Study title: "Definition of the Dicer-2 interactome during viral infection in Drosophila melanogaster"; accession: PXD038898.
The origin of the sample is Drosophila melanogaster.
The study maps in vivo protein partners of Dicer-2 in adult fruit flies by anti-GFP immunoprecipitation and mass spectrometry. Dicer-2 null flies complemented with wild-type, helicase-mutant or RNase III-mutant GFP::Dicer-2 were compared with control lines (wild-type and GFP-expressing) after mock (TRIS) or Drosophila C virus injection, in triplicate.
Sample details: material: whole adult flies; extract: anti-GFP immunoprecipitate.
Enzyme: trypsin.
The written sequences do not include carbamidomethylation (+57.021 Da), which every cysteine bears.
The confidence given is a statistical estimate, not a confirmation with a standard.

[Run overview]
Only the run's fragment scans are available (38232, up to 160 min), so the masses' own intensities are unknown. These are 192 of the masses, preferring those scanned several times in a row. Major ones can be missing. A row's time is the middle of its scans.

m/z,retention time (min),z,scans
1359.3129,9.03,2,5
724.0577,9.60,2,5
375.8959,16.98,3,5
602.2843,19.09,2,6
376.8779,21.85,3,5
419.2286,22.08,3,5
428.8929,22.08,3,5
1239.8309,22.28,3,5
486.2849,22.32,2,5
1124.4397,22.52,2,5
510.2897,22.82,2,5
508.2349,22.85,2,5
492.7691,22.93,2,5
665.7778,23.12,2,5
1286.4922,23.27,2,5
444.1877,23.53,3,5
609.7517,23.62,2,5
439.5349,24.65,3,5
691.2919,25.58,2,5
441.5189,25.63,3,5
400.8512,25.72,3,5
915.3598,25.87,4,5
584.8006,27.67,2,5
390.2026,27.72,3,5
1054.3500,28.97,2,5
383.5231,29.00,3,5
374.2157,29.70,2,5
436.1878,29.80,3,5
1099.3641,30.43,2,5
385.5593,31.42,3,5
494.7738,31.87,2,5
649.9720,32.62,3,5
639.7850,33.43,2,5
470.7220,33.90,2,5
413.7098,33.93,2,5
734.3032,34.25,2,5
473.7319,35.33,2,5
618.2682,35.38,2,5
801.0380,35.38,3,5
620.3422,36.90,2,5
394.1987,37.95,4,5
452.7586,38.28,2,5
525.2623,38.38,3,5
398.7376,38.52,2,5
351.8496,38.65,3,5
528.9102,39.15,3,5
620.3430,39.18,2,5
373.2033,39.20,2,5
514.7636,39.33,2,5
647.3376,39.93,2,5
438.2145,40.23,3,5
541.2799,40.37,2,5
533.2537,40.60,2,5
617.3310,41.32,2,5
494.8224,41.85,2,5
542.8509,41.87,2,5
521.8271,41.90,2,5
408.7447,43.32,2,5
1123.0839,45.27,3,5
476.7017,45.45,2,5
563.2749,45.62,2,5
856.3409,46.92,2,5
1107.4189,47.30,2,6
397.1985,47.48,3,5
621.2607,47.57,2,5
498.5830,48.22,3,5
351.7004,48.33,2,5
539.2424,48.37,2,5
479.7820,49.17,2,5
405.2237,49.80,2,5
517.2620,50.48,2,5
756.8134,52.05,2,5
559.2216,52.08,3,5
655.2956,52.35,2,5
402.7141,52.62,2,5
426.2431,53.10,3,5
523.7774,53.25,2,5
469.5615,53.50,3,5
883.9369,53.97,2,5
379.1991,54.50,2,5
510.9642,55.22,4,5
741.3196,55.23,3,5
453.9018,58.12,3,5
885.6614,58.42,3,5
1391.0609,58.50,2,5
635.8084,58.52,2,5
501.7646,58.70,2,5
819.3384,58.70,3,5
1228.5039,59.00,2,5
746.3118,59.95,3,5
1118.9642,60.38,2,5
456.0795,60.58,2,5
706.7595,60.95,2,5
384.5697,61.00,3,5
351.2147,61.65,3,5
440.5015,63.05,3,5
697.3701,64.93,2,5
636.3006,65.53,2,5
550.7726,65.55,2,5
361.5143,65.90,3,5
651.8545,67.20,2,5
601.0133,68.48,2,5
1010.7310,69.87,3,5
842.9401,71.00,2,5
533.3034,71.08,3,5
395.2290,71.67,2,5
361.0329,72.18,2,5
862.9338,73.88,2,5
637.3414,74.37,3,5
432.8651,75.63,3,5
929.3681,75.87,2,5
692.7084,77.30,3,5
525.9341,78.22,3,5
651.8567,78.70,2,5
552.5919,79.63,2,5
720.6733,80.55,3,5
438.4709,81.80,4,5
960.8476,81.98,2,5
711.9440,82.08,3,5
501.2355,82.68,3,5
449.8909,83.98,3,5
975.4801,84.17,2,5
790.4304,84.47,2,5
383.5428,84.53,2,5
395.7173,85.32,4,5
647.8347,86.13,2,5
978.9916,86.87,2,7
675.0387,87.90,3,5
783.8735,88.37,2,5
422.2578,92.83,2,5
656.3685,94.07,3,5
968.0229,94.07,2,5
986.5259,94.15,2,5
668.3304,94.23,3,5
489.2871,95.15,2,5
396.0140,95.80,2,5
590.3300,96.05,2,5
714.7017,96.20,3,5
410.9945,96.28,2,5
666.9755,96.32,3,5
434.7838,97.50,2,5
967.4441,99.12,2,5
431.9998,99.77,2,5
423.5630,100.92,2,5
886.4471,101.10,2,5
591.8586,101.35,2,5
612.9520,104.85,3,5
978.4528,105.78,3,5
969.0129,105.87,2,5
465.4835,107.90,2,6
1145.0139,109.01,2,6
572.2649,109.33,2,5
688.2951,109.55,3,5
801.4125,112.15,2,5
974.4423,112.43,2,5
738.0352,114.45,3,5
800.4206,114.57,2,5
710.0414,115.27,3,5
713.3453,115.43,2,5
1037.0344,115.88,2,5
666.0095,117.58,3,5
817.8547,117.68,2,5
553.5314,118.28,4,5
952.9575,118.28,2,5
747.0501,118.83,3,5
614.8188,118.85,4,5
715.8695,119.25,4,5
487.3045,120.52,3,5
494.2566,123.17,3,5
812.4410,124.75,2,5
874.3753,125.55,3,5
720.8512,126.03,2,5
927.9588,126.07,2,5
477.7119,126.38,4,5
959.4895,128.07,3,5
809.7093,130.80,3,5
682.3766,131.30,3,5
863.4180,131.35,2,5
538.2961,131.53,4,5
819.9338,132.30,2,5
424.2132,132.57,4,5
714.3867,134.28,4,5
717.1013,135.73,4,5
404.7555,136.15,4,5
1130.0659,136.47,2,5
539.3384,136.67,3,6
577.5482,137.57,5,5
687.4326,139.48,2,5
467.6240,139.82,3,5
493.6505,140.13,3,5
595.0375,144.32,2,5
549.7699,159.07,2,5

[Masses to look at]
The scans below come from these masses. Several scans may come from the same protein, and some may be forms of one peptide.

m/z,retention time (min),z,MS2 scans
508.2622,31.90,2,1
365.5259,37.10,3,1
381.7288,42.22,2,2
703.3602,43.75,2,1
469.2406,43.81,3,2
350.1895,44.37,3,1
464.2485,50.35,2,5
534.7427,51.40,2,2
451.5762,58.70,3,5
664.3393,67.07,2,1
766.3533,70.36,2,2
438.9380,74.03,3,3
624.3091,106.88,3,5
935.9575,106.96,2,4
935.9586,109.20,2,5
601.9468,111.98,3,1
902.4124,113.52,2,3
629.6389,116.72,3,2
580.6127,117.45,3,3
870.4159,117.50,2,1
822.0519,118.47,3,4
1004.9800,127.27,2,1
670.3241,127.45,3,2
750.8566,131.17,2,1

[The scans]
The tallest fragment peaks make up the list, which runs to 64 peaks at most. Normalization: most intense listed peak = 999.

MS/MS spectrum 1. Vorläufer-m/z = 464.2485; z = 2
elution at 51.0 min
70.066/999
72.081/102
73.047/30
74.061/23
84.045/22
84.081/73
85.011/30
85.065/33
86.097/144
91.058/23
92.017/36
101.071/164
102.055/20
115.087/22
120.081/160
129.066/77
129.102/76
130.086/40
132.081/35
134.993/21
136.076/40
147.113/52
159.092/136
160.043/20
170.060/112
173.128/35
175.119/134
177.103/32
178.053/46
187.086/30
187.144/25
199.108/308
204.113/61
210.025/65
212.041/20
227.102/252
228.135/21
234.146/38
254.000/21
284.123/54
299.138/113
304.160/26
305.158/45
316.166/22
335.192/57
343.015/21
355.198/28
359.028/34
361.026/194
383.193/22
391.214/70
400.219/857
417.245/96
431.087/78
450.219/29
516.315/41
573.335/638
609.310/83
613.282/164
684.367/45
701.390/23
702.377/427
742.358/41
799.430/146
Peptide: GAPEGVLER [0.99]
From: Calcium-transporting ATPase sarcoplasmic/endoplasmic reticulum type (SERCA, P22700)
Annotated peaks: y1+ (175.119), y2+ (304.160), y3+ (417.245), y4+ (516.315), y5+ (573.335), y6+ (702.377), y7+ (799.430), y7++ (400.219), b2+ (129.066), y6-H2O+ (684.367), y7-H2O++ (391.214), a2+ (101.071), int(PE-CO) (199.108), int(PE) (227.102), int(PEG) (284.123), int(PEGV) (383.193), Imm-P (70.066), Imm-V (72.081), Imm-E-H2O (84.045), Imm-L/I (86.097), Imm-E (102.055)

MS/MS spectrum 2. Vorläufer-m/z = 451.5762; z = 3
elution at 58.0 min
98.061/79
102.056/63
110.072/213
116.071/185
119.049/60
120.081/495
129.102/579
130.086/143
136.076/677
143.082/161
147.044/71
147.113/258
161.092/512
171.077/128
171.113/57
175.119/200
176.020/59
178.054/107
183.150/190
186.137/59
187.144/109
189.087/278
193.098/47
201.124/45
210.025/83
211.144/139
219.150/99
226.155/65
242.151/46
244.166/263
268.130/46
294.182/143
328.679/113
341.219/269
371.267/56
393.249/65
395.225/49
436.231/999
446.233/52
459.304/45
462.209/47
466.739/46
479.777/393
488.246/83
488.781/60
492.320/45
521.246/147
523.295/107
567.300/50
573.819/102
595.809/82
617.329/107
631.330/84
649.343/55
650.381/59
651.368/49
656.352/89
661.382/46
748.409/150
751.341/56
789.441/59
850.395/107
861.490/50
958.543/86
Peptide: KDDKSESAVVFK [0.90]
From: LD24714p (Prp40, Q9VQK5)
Annotated peaks: y1+ (147.113), y2+ (294.182), y3+ (393.249), y4+ (492.320), y6+ (650.381), y1-H2O+ (129.102), y1-NH3+ (130.086), y9-H2O++ (488.781), b3-H2O++ (171.077), Imm-E (102.056), Imm-F (120.081)

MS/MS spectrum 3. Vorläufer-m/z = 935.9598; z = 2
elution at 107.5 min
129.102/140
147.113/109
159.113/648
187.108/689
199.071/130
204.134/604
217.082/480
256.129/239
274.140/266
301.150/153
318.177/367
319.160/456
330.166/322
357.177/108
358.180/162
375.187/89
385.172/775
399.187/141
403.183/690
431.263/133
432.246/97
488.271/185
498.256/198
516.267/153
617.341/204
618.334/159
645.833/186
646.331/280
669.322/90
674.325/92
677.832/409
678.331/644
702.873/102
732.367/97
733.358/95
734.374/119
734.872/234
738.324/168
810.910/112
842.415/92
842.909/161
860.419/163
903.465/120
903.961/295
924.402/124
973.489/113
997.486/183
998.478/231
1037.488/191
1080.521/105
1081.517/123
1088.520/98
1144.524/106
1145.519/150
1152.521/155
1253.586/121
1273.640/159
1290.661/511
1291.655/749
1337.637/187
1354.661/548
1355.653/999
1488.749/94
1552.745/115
Peptide: SVSELPIM[Oxidation]HQDWLNGK with an M+1 precursor [0.90]
Annotated peaks: y1+ (147.113), y2+ (204.134), y3+ (318.177), y4+ (431.263), y5+ (617.341), y6+ (732.367), y7+ (860.419), y8+ (997.486), y9+ (1144.524), y11+ (1354.661), y11++ (677.832), y12++ (734.374), y14++ (842.415), b2+ (187.108), b3+ (274.140), b4+ (403.183), b5+ (516.267), b11+ (1253.586), b13+ (1552.745), y1-H2O+ (129.102), y3-NH3+ (301.150), y9-CH4SO+ (1080.521), y11-CH4SO+ (1290.661), y11-NH3+ (1337.637), y11-CH4SO++ (645.833), y11-NH3++ (669.322), b3-H2O+ (256.129), b4-H2O+ (385.172), b5-H2O+ (498.256), b13-CH4SO+ (1488.749), a2+ (159.113), a4+ (375.187), a5+ (488.271), precursor-CH4SO++ (903.465), int(SE-H2O) (199.071), int(SE) (217.082), int(SEL) (330.166), int(PIM[Oxidation]) (358.180), int(PIM[Oxidation]HQD) (738.324), y11-CH4SO++ M+1 (646.331), y11++ M+1 (678.331), y12++ M+1 (734.872), y14++ M+1 (842.909), precursor-CH4SO++ M+1 (903.961), y9-CH4SO+ M+1 (1081.517), y9+ M+1 (1145.519), y11-CH4SO+ M+1 (1291.655), y11+ M+1 (1355.653)

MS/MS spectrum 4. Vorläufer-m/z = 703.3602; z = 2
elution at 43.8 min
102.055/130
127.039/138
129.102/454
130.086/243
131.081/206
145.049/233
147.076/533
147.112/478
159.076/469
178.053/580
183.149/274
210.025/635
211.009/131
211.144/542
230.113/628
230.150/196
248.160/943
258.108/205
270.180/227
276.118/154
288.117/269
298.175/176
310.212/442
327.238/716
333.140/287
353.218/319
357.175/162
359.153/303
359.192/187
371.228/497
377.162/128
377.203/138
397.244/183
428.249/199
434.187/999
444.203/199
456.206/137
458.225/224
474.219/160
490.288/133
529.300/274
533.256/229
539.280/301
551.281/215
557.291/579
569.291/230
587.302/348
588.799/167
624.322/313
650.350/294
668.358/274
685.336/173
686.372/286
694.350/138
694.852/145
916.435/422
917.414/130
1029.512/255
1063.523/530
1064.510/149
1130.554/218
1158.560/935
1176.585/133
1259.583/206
Peptide: SAAIACRGEIETK [0.99]
From: Calcium-transporting ATPase sarcoplasmic/endoplasmic reticulum type (SERCA, P22700)
Annotated peaks: y1+ (147.112), y2+ (248.160), y3+ (377.203), y4+ (490.288), y9+ (1063.523), y10+ (1176.585), y10++ (588.799), y11++ (624.322), b2+ (159.076), b3+ (230.113), b9+ (916.435), b10+ (1029.512), b11+ (1158.560), b12+ (1259.583), y1-H2O+ (129.102), y1-NH3+ (130.086), y2-H2O+ (230.150), y3-H2O+ (359.192), b7-NH3++ (357.175), a2+ (131.081), a11+ (1130.554), precursor-H2O++ (694.350), precursor-NH3++ (694.852), Imm-E (102.055)

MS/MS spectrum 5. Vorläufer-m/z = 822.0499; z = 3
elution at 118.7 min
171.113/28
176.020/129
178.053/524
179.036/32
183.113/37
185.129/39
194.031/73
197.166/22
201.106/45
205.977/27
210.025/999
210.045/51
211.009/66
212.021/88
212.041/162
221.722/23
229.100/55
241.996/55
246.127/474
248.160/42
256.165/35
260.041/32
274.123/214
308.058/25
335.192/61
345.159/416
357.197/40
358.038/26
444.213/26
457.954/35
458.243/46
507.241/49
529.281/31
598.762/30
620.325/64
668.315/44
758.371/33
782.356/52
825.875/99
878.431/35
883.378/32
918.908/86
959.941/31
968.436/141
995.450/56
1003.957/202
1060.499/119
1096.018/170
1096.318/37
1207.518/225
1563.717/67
Peptide: CLALAVADSPMKPDEMDLGDSTK [0.99]
From: Calcium-transporting ATPase sarcoplasmic/endoplasmic reticulum type (SERCA, P22700)
Annotated peaks: y2+ (248.160), y3+ (335.192), y5+ (507.241), y6+ (620.325), y11+ (1207.518), y12++ (668.315), y14+ (1563.717), y14++ (782.356), y15++ (825.875), y16++ (883.378), y17++ (918.908), y18++ (968.436), y19++ (1003.957), y20++ (1060.499), y21++ (1096.018), b2+ (274.123), b3+ (345.159), b4+ (458.243), b5+ (529.281), a2+ (246.127), int(AV) (171.113), int(LA) (185.129), int(PM-CO) (201.106), int(PM) (229.100), int(ALA) (256.165), int(PMK) (357.197)

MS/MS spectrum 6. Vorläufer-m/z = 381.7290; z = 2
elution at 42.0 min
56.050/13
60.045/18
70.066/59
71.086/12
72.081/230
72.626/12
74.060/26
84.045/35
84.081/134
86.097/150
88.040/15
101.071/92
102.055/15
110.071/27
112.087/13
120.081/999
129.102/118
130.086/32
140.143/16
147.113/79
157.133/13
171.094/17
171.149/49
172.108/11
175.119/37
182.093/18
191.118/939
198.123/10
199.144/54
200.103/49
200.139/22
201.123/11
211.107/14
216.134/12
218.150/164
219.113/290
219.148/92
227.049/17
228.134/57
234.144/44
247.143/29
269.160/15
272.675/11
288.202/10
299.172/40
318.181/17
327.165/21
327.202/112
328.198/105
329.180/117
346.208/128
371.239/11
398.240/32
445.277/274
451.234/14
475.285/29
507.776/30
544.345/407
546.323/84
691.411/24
Peptide: AFVVQAK [0.99]
From: LD24714p (Prp40, Q9VQK5)
Annotated peaks: y1+ (147.113), y2+ (218.150), y3+ (346.208), y4+ (445.277), y5+ (544.345), y5++ (272.675), y6+ (691.411), b2+ (219.113), b3+ (318.181), y1-H2O+ (129.102), y1-NH3+ (130.086), y2-H2O+ (200.139), y2-NH3+ (201.123), y3-H2O+ (328.198), y3-NH3+ (329.180), a2+ (191.118), int(VV-CO) (171.149), int(QA-CO) (172.108), int(VV) (199.144), int(QA) (200.103), int(FV-CO) (219.148), int(VQ) (228.134), int(FV) (247.143), int(VQA) (299.172), int(VVQ) (327.202), int(VVQA) (398.240), Imm-V (72.081), Imm-Q-NH3 (84.045), Imm-K-NH3 (84.081), Imm-Q (101.071), Imm-F (120.081)

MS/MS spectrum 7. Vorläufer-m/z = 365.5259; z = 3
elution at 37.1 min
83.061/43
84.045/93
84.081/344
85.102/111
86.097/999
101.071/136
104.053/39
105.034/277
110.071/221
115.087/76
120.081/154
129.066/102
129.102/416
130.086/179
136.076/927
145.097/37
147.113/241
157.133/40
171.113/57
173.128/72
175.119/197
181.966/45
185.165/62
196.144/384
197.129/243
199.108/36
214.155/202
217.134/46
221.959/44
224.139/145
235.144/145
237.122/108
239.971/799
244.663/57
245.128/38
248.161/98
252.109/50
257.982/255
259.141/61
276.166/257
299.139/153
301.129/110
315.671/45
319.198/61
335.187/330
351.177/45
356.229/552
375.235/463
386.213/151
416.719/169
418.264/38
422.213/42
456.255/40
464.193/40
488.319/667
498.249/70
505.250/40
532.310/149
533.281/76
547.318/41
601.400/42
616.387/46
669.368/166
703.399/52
Peptide: VYYHNVATK [0.99]
From: LD24714p (Prp40, Q9VQK5)
Annotated peaks: y1+ (147.113), y2+ (248.161), y3+ (319.198), y4+ (418.264), y5+ (532.310), y6+ (669.368), y6++ (335.187), y7++ (416.719), y8++ (498.249), y1-H2O+ (129.102), y1-NH3+ (130.086), b2-H2O+ (245.128), a2+ (235.144), int(HNV) (351.177), int(HNVA) (422.213), int(YYH) (464.193), Imm-K-NH3 (84.081), Imm-H (110.071), Imm-Y (136.076)

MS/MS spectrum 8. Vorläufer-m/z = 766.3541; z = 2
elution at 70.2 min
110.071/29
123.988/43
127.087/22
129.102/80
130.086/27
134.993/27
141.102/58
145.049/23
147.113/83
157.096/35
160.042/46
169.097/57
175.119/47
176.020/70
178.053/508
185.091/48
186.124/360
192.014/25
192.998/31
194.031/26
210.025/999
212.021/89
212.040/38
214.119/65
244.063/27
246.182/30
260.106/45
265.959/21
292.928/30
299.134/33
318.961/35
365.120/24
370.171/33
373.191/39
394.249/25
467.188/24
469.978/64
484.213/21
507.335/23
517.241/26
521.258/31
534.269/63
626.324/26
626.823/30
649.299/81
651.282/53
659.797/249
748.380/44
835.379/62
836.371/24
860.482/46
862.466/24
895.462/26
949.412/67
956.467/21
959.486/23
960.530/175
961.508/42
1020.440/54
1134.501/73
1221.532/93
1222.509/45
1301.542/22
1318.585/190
Peptide: NVPSNANWDQCVK [0.99]
From: LD24714p (Prp40, Q9VQK5)
Annotated peaks: y1+ (147.113), y2+ (246.182), y4+ (534.269), y5+ (649.299), y6+ (835.379), y7+ (949.412), y9+ (1134.501), y10+ (1221.532), y11+ (1318.585), y11++ (659.797), b2+ (214.119), y1-H2O+ (129.102), y1-NH3+ (130.086), y4-NH3+ (517.241), y11-NH3++ (651.282), a2+ (186.124), int(PSN) (299.134), int(PSNA) (370.171), int(PSNAN) (484.213)

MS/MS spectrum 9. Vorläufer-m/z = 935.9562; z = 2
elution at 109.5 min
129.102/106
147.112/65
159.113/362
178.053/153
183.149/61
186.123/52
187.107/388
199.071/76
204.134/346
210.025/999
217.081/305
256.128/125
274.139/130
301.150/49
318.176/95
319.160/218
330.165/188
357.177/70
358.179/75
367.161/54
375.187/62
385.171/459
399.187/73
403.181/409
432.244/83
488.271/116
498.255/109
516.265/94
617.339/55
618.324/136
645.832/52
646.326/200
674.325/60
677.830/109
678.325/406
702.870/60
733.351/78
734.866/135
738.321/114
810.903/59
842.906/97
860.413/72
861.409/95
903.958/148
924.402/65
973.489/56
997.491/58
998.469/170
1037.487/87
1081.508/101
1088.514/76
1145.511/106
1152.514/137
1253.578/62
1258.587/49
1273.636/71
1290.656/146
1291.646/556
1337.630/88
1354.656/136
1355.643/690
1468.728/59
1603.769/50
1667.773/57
Peptide: SVSELPIM[Oxidation]HQDWLNGK with an M+1 precursor [0.90]
Annotated peaks: y1+ (147.112), y2+ (204.134), y3+ (318.176), y5+ (617.339), y8+ (997.491), y11+ (1354.656), y11++ (677.830), b2+ (187.107), b3+ (274.139), b4+ (403.181), b5+ (516.265), b11+ (1253.578), y1-H2O+ (129.102), y2-H2O+ (186.123), y3-NH3+ (301.150), y11-CH4SO+ (1290.656), y11-NH3+ (1337.630), y11-CH4SO++ (645.832), b3-H2O+ (256.128), b4-H2O+ (385.171), b5-H2O+ (498.255), a2+ (159.113), a4+ (375.187), a5+ (488.271), int(SEL) (330.165), int(PIM[Oxidation]) (358.179), int(PIM[Oxidation]HQD) (738.321)

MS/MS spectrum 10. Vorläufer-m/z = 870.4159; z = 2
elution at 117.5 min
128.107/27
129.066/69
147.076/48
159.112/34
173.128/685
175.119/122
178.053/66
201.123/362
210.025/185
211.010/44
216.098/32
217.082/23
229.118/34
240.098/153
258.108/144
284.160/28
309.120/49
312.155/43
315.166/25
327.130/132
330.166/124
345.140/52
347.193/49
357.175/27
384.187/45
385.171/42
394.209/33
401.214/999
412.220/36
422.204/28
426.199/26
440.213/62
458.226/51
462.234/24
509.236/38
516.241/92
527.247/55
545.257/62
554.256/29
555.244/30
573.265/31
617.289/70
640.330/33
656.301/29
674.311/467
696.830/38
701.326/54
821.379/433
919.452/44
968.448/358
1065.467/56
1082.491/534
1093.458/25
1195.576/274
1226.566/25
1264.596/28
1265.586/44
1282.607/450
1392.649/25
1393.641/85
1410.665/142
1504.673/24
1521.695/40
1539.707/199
Peptide: TVEQSLNFFGTDPER [0.99]
From: Calcium-transporting ATPase sarcoplasmic/endoplasmic reticulum type (SERCA, P22700)
Annotated peaks: y1+ (175.119), y3+ (401.214), y4+ (516.241), y5+ (617.289), y6+ (674.311), y7+ (821.379), y8+ (968.448), y9+ (1082.491), y10+ (1195.576), y11+ (1282.607), y12+ (1410.665), y13+ (1539.707), b2+ (201.123), b3+ (330.166), b4+ (458.226), b5+ (545.257), b8+ (919.452), y3-NH3+ (384.187), y6-H2O+ (656.301), y9-NH3+ (1065.467), y11-H2O+ (1264.596), y11-NH3+ (1265.586), y12-H2O+ (1392.649), y12-NH3+ (1393.641), y12-H2O++ (696.830), y13-H2O+ (1521.695), b3-H2O+ (312.155), b4-H2O+ (440.213), b5-H2O+ (527.247), b6-H2O+ (640.330), a2+ (173.128), int(QS) (216.098), int(TD) (217.082), int(VE) (229.118), int(EQ-H2O) (240.098), int(EQ) (258.108), int(SLN) (315.166), int(EQS-H2O) (327.130), int(EQS) (345.140), int(VEQ) (357.175), int(SLNF) (462.234)

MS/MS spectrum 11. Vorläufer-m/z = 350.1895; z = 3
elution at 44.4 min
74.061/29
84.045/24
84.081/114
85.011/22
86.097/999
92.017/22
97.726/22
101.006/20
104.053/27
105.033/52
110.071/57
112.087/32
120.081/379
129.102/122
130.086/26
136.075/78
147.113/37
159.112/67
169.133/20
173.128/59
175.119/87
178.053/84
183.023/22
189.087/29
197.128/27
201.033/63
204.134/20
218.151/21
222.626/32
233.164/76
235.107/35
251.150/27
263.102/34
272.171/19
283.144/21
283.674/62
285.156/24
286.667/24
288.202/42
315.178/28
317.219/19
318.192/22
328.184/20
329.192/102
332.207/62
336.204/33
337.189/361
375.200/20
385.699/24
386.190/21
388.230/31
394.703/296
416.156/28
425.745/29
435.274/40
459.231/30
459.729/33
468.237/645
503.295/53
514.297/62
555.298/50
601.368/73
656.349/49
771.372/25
Peptide: IFDTSRPGR [0.99]
From: Telomerase Cajal body protein 1 homolog (WDR79, Q6NL34)
Annotated peaks: y1+ (175.119), y3+ (329.192), y5++ (286.667), y6++ (337.189), y7++ (394.703), y8++ (468.237), y5-NH3+ (555.298), y6-NH3+ (656.349), y6-H2O++ (328.184), y7-NH3+ (771.372), y7-H2O++ (385.699), y7-NH3++ (386.190), a2+ (233.164), int(TS) (189.087), int(FD-CO) (235.107), int(FD) (263.102), Imm-T (74.061), Imm-L/I (86.097), Imm-R-NH3 (112.087), Imm-F (120.081)

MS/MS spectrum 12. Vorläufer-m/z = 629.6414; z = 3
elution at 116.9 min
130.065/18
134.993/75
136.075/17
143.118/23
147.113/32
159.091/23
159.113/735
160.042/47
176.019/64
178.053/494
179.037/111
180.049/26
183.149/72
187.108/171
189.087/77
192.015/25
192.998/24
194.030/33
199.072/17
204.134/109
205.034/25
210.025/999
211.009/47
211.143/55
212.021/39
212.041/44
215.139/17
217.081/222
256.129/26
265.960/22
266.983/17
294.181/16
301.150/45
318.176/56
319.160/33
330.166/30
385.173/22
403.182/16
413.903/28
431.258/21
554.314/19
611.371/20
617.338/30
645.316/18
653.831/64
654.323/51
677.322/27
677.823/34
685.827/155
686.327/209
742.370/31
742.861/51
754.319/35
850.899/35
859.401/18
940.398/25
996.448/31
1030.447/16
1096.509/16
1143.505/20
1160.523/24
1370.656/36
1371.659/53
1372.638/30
Peptide: not identified

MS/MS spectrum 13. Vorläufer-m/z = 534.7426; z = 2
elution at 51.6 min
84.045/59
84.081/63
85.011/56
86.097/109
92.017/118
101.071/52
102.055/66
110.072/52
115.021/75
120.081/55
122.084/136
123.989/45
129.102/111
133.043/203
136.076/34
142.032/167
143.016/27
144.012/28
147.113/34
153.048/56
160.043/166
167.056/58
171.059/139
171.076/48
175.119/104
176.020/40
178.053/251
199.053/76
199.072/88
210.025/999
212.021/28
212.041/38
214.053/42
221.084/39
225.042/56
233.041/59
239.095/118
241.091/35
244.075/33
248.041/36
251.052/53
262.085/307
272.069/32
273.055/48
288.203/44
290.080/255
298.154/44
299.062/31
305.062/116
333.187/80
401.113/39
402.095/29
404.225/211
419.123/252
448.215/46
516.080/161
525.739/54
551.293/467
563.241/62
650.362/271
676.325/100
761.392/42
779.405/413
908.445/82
Peptide: CEEVFAGTR [0.99]
From: LD24714p (Prp40, Q9VQK5)
Annotated peaks: y1+ (175.119), y3+ (333.187), y4+ (404.225), y5+ (551.293), y6+ (650.362), y7+ (779.405), y8+ (908.445), b2+ (290.080), b3+ (419.123), y7-H2O+ (761.392), b2-H2O+ (272.069), b3-H2O+ (401.113), a1+ (133.043), a2+ (262.085), precursor-H2O++ (525.739), Imm-E-H2O (84.045), Imm-E (102.055), Imm-F (120.081)

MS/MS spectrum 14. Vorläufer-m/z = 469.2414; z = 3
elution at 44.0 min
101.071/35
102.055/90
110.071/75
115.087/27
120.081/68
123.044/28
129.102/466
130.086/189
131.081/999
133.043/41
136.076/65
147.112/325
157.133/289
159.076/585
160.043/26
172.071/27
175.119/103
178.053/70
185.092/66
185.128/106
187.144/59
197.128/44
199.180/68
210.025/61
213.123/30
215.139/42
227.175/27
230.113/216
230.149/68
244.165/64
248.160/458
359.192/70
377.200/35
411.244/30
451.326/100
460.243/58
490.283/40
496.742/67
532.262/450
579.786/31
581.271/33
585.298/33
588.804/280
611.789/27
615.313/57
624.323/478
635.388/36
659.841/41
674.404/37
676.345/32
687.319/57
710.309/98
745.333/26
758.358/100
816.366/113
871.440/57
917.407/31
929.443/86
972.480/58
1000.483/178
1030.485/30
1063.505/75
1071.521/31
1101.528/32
The same neutral mass as scan 4, at another charge and at about the same time. Recurring here: that scan's b2+, b3+, y1+, y2+, y3+, y4+, y10++ and y11++.
Peptide: SAAIACRGEIETK [0.99]
From: Calcium-transporting ATPase sarcoplasmic/endoplasmic reticulum type (SERCA, P22700)
Annotated peaks: y1+ (147.112), y2+ (248.160), y3+ (377.200), y4+ (490.283), y6+ (676.345), y8++ (496.742), y9++ (532.262), y10++ (588.804), y11++ (624.323), y12++ (659.841), b2+ (159.076), b3+ (230.113), b11++ (579.786), y1-H2O+ (129.102), y1-NH3+ (130.086), y2-H2O+ (230.149), y3-H2O+ (359.192), y11-H2O++ (615.313), a2+ (131.081), int(AI-CO) (157.133), int(AI) (185.128), Imm-E (102.055), Imm-C(cam) (133.043)

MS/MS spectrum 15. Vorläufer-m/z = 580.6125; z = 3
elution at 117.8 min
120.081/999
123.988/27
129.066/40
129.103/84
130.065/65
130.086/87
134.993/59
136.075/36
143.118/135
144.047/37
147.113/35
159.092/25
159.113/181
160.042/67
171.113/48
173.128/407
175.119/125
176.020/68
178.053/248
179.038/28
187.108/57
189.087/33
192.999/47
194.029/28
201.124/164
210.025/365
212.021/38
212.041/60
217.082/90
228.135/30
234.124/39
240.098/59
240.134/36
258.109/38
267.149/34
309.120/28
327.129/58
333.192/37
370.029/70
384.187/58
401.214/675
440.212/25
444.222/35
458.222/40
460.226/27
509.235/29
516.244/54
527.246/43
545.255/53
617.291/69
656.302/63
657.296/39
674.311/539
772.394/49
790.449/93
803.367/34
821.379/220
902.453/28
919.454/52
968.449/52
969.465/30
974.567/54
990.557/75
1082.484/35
The same neutral mass as scan 10, in a different charge state and at about the same time. Shared peaks include that scan's y1+, y3+, y4+, y5+, y6+, y7+, y8+ and y9+.
Peptide: TVEQSLNFFGTDPER [0.99]
From: Calcium-transporting ATPase sarcoplasmic/endoplasmic reticulum type (SERCA, P22700)
Annotated peaks: y1+ (175.119), y3+ (401.214), y4+ (516.244), y5+ (617.291), y6+ (674.311), y7+ (821.379), y8+ (968.449), y9+ (1082.484), b2+ (201.124), b4+ (458.222), b5+ (545.255), b8+ (919.454), y3-NH3+ (384.187), y6-H2O+ (656.302), y7-H2O+ (803.367), b4-H2O+ (440.212), b5-H2O+ (527.246), a2+ (173.128), int(TD-CO) (189.087), int(TD) (217.082), int(LN) (228.135), int(EQ-H2O) (240.098), int(EQ) (258.109), Imm-F (120.081)

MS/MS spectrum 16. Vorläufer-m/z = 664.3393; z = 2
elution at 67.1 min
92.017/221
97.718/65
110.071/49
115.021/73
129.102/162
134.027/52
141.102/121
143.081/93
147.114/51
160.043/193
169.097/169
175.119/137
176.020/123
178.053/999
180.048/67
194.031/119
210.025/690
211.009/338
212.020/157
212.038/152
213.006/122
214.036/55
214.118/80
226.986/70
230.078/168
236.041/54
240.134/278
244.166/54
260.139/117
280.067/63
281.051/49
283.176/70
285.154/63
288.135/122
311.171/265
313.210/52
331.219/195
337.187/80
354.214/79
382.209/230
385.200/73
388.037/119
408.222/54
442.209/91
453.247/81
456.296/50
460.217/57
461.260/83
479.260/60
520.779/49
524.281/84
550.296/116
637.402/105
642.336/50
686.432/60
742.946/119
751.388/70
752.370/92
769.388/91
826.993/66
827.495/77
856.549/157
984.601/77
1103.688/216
Peptide: TWTAVPEPDRR [0.90]
From: LD24714p (Prp40, Q9VQK5)
Annotated peaks: y1+ (175.119), y2+ (331.219), y6+ (769.388), y6++ (385.200), y9++ (520.779), b2+ (288.135), b4+ (460.217), y2-H2O+ (313.210), y6-H2O+ (751.388), y6-NH3+ (752.370), b4-H2O+ (442.209), a2+ (260.139)

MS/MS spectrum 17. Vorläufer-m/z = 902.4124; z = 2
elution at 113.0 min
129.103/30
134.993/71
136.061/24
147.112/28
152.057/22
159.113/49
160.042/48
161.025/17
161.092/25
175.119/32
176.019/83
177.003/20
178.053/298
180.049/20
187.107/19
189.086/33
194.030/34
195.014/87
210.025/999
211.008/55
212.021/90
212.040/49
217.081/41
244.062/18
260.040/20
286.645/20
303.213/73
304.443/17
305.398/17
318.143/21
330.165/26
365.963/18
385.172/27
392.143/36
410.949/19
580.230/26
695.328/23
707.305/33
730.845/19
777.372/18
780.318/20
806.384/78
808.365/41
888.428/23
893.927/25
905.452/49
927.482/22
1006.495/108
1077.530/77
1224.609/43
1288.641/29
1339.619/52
Peptide: TSFEDFATVVCEDKR [0.99]
From: LD24714p (Prp40, Q9VQK5)
Annotated peaks: y1+ (175.119), y2+ (303.213), y5+ (707.305), y6+ (806.384), y7+ (905.452), y8+ (1006.495), y9+ (1077.530), y10+ (1224.609), y11+ (1339.619), y13++ (808.365), b2+ (189.086), b5+ (580.230), y7-NH3+ (888.428), b3-H2O+ (318.143), b7-H2O+ (780.318), a2+ (161.092), int(FED) (392.143)

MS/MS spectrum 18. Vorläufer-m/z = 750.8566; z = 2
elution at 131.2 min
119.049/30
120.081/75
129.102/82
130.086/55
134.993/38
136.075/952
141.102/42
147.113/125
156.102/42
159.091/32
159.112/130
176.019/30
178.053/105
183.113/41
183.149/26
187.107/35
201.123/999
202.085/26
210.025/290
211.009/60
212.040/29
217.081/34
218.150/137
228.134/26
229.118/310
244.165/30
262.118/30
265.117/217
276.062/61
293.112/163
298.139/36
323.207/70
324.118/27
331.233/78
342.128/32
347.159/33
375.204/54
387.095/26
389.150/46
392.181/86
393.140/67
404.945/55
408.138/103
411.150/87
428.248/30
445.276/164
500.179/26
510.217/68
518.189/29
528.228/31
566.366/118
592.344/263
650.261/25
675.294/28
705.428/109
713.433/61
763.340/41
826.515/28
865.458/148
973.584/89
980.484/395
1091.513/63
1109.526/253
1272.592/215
Peptide: DIYEDCIFNLAK [0.99]
From: LD24714p (Prp40, Q9VQK5)
Annotated peaks: y1+ (147.113), y2+ (218.150), y3+ (331.233), y4+ (445.276), y5+ (592.344), y6+ (705.428), y7+ (865.458), y8+ (980.484), y9+ (1109.526), y10+ (1272.592), b2+ (229.118), b3+ (392.181), y1-H2O+ (129.102), y1-NH3+ (130.086), y4-NH3+ (428.248), y9-H2O+ (1091.513), a2+ (201.123), int(NL) (228.134), int(FN) (262.118), int(YE-CO) (265.117), int(DC) (276.062), int(YE) (293.112), int(IFN) (375.204), int(DCI) (389.150), int(YED) (408.138), int(EDCI) (518.189), Imm-F (120.081), Imm-Y (136.075)

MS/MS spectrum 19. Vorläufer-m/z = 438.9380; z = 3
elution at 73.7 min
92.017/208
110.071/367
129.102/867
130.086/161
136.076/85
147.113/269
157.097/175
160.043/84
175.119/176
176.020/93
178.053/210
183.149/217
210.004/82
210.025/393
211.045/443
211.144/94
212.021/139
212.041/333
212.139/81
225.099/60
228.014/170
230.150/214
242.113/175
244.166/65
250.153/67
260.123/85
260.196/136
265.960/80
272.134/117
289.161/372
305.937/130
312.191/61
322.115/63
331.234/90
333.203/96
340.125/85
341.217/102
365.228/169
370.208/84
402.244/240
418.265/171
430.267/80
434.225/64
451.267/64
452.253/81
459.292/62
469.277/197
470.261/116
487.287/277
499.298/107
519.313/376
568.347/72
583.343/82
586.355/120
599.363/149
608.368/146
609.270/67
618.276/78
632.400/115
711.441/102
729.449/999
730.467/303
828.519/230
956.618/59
Peptide: VGTTKVPLTSALK [0.99]
From: Calcium-transporting ATPase sarcoplasmic/endoplasmic reticulum type (SERCA, P22700)
Annotated peaks: y1+ (147.113), y2+ (260.196), y3+ (331.234), y4+ (418.265), y5+ (519.313), y6+ (632.400), y7+ (729.449), y7++ (365.228), y8+ (828.519), y9+ (956.618), y12++ (608.368), b2+ (157.097), b5+ (487.287), b6+ (586.355), y1-NH3+ (130.086), y7-H2O+ (711.441), y12-H2O++ (599.363), b5-H2O+ (469.277), b5-NH3+ (470.261), b6-H2O+ (568.347), b7-H2O++ (333.203), a2+ (129.102), a3+ (230.150), a5+ (459.292), int(PL-CO) (183.149), int(PL) (211.144), int(GTT-H2O) (242.113), int(GTT) (260.123), int(PLT) (312.191), int(TTKV) (430.267), int(PLTSAL) (583.343)

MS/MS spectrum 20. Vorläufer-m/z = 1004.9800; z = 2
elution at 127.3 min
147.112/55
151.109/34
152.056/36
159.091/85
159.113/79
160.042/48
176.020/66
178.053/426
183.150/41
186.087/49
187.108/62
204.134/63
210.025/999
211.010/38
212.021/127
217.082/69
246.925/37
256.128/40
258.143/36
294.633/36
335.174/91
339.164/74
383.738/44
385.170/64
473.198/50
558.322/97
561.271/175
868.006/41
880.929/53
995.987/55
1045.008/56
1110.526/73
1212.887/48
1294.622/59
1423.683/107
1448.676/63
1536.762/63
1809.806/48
Peptide: NAESAIEALKEYEPEMGK [0.99]
From: Calcium-transporting ATPase sarcoplasmic/endoplasmic reticulum type (SERCA, P22700)
Annotated peaks: y1+ (147.112), y2+ (204.134), y3+ (335.174), y5+ (561.271), y9+ (1110.526), y11+ (1294.622), y12+ (1423.683), y13+ (1536.762), b2+ (186.087), b5+ (473.198), b13+ (1448.676), y2-NH3+ (187.108)

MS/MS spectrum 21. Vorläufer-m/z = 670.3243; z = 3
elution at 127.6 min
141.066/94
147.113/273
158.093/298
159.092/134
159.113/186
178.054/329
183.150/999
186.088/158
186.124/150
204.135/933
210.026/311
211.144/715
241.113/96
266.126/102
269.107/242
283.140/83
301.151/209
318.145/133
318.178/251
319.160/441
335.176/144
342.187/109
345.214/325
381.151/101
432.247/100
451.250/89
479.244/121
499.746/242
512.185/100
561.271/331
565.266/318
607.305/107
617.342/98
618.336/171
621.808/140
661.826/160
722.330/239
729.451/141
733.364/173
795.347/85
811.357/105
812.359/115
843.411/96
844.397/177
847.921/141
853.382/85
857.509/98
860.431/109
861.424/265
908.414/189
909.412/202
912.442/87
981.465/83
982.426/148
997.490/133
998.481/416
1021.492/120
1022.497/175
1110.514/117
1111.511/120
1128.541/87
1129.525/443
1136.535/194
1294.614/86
The same neutral mass as scan 20, in a different charge state and at about the same time. Shared peaks include scan 20's b2+, y1+, y2+, y3+, y5+ and y9+.
Peptide: NAESAIEALKEYEPEMGK [0.99]
From: Calcium-transporting ATPase sarcoplasmic/endoplasmic reticulum type (SERCA, P22700)
Annotated peaks: y1+ (147.113), y2+ (204.135), y3+ (335.176), y5+ (561.271), y7+ (853.382), y8+ (982.426), y9+ (1110.514), y15++ (847.921), y16++ (912.442), b2+ (186.088), y2-H2O+ (186.124), a2+ (158.093), y9+ M+1 (1111.511)

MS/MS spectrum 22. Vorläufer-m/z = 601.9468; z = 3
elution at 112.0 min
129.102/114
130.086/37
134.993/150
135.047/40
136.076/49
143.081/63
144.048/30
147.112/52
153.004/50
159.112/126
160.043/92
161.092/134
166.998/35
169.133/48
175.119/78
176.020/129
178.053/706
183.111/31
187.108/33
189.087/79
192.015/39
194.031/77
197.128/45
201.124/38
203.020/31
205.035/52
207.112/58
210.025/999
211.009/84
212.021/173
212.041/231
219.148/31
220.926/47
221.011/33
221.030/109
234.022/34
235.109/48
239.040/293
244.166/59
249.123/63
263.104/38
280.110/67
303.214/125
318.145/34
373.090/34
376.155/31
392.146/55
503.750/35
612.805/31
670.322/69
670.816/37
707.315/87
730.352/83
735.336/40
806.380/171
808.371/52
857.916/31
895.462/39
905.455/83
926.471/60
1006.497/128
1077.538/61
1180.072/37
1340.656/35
Same neutral mass as scan 17, at another charge. Shared peaks include that scan's y1+, y2+, y5+, y6+, y7+, y8+, y9+ and y13++.
Peptide: TSFEDFATVVCEDKR [0.99]
From: LD24714p (Prp40, Q9VQK5)
Annotated peaks: y1+ (175.119), y2+ (303.214), y5+ (707.315), y6+ (806.380), y7+ (905.455), y8+ (1006.497), y8++ (503.750), y9+ (1077.538), y10++ (612.805), y11++ (670.322), y13++ (808.371), b2+ (189.087), b3-H2O+ (318.145), a2+ (161.092)

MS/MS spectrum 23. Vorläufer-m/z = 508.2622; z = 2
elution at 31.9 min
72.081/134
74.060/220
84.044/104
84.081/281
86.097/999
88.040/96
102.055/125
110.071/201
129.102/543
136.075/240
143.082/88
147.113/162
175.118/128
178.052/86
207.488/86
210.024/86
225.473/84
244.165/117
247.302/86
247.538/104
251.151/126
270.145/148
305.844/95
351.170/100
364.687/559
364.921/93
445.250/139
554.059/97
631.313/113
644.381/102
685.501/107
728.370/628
Peptide: SSLPADQAAR [0.90]
From: GH01837p (FOHSDR, Q9VDC0)
Annotated peaks: y1+ (175.118), y4+ (445.250), y6+ (631.313), y7+ (728.370), y7++ (364.687), b3-H2O+ (270.145), int(AA) (143.082), Imm-Q-NH3 (84.044), Imm-L/I (86.097), Imm-D (88.040)

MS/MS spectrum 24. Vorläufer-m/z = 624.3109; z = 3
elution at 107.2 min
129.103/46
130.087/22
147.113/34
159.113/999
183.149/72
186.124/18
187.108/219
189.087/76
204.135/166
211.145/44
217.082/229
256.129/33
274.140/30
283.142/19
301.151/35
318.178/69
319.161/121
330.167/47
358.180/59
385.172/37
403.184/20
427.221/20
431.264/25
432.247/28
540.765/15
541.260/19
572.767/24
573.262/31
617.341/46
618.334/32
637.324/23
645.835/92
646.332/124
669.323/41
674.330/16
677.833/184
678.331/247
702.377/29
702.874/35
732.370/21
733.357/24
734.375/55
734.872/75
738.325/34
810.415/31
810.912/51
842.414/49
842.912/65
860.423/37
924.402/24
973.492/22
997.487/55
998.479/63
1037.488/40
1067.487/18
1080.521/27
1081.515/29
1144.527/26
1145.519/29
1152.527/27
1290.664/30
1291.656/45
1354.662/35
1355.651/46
Peptide: SVSELPIM[Oxidation]HQDWLNGK with an M+1 precursor [0.90]
Annotated peaks: y1+ (147.113), y2+ (204.135), y3+ (318.178), y4+ (431.264), y5+ (617.341), y6+ (732.370), y7+ (860.423), y8+ (997.487), y9+ (1144.527), y9++ (572.767), y11+ (1354.662), y11++ (677.833), y12++ (734.375), y14++ (842.414), b2+ (187.108), b3+ (274.140), b4+ (403.184), y1-H2O+ (129.103), y1-NH3+ (130.087), y2-H2O+ (186.124), y3-NH3+ (301.151), y9-CH4SO+ (1080.521), y9-CH4SO++ (540.765), y11-CH4SO+ (1290.664), y11-CH4SO++ (645.835), y11-NH3++ (669.323), y12-CH4SO++ (702.377), y14-CH4SO++ (810.415), b3-H2O+ (256.129), b4-H2O+ (385.172), a2+ (159.113), int(LP-CO) (183.149), int(SE-CO) (189.087), int(LP) (211.145), int(SE) (217.082), int(SEL) (330.167), int(PIM[Oxidation]) (358.180), int(SELP) (427.221), int(PIM[Oxidation]HQD) (738.325), y11-CH4SO++ M+1 (646.332), y11++ M+1 (678.331), y12-CH4SO++ M+1 (702.874), y12++ M+1 (734.872), y14-CH4SO++ M+1 (810.912), y14++ M+1 (842.912), y11-CH4SO+ M+1 (1291.656)

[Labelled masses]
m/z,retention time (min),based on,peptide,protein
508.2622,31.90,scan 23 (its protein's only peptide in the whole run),SSLPADQAAR,FOHSDR (rests on one peptide)
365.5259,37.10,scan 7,VYYHNVATK,Prp40
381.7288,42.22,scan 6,AFVVQAK,Prp40
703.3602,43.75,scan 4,SAAIACRGEIETK,SERCA
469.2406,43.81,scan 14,SAAIACRGEIETK,SERCA
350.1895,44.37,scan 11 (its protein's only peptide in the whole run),IFDTSRPGR,WDR79 (rests on one peptide)
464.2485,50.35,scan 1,GAPEGVLER,SERCA
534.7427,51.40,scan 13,CEEVFAGTR,Prp40
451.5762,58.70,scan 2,KDDKSESAVVFK,Prp40
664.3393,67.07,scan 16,TWTAVPEPDRR,Prp40
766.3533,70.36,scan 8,NVPSNANWDQCVK,Prp40
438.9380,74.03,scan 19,VGTTKVPLTSALK,SERCA
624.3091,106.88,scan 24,SVSELPIM[Oxidation]HQDWLNGK with an M+1 precursor,-
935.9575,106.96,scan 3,SVSELPIM[Oxidation]HQDWLNGK with an M+1 precursor,-
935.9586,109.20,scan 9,SVSELPIM[Oxidation]HQDWLNGK with an M+1 precursor,-
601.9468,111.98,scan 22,TSFEDFATVVCEDKR,Prp40
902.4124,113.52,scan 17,TSFEDFATVVCEDKR,Prp40
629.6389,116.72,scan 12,no label,-
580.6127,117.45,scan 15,TVEQSLNFFGTDPER,SERCA
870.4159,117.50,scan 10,TVEQSLNFFGTDPER,SERCA
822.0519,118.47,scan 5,CLALAVADSPMKPDEMDLGDSTK,SERCA
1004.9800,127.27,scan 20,NAESAIEALKEYEPEMGK,SERCA
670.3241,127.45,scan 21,NAESAIEALKEYEPEMGK,SERCA
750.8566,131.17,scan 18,DIYEDCIFNLAK,Prp40

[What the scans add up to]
- Scans 1, 4, 5, 10, 14, 15, 19, 20 and 21: 6 peptides of Calcium-transporting ATPase sarcoplasmic/endoplasmic reticulum type (SERCA, P22700). These scans cover residues 8-22, 111-128, 466-478, 516-524, 530-542 and 561-583 of its 1020 residues.
- Scans 2, 6, 7, 8, 13, 16, 17, 18 and 22: 8 peptides of LD24714p (Prp40, Q9VQK5). These scans cover residues 107-115, 216-227, 244-256, 322-353 and 523-544 of its 806 residues.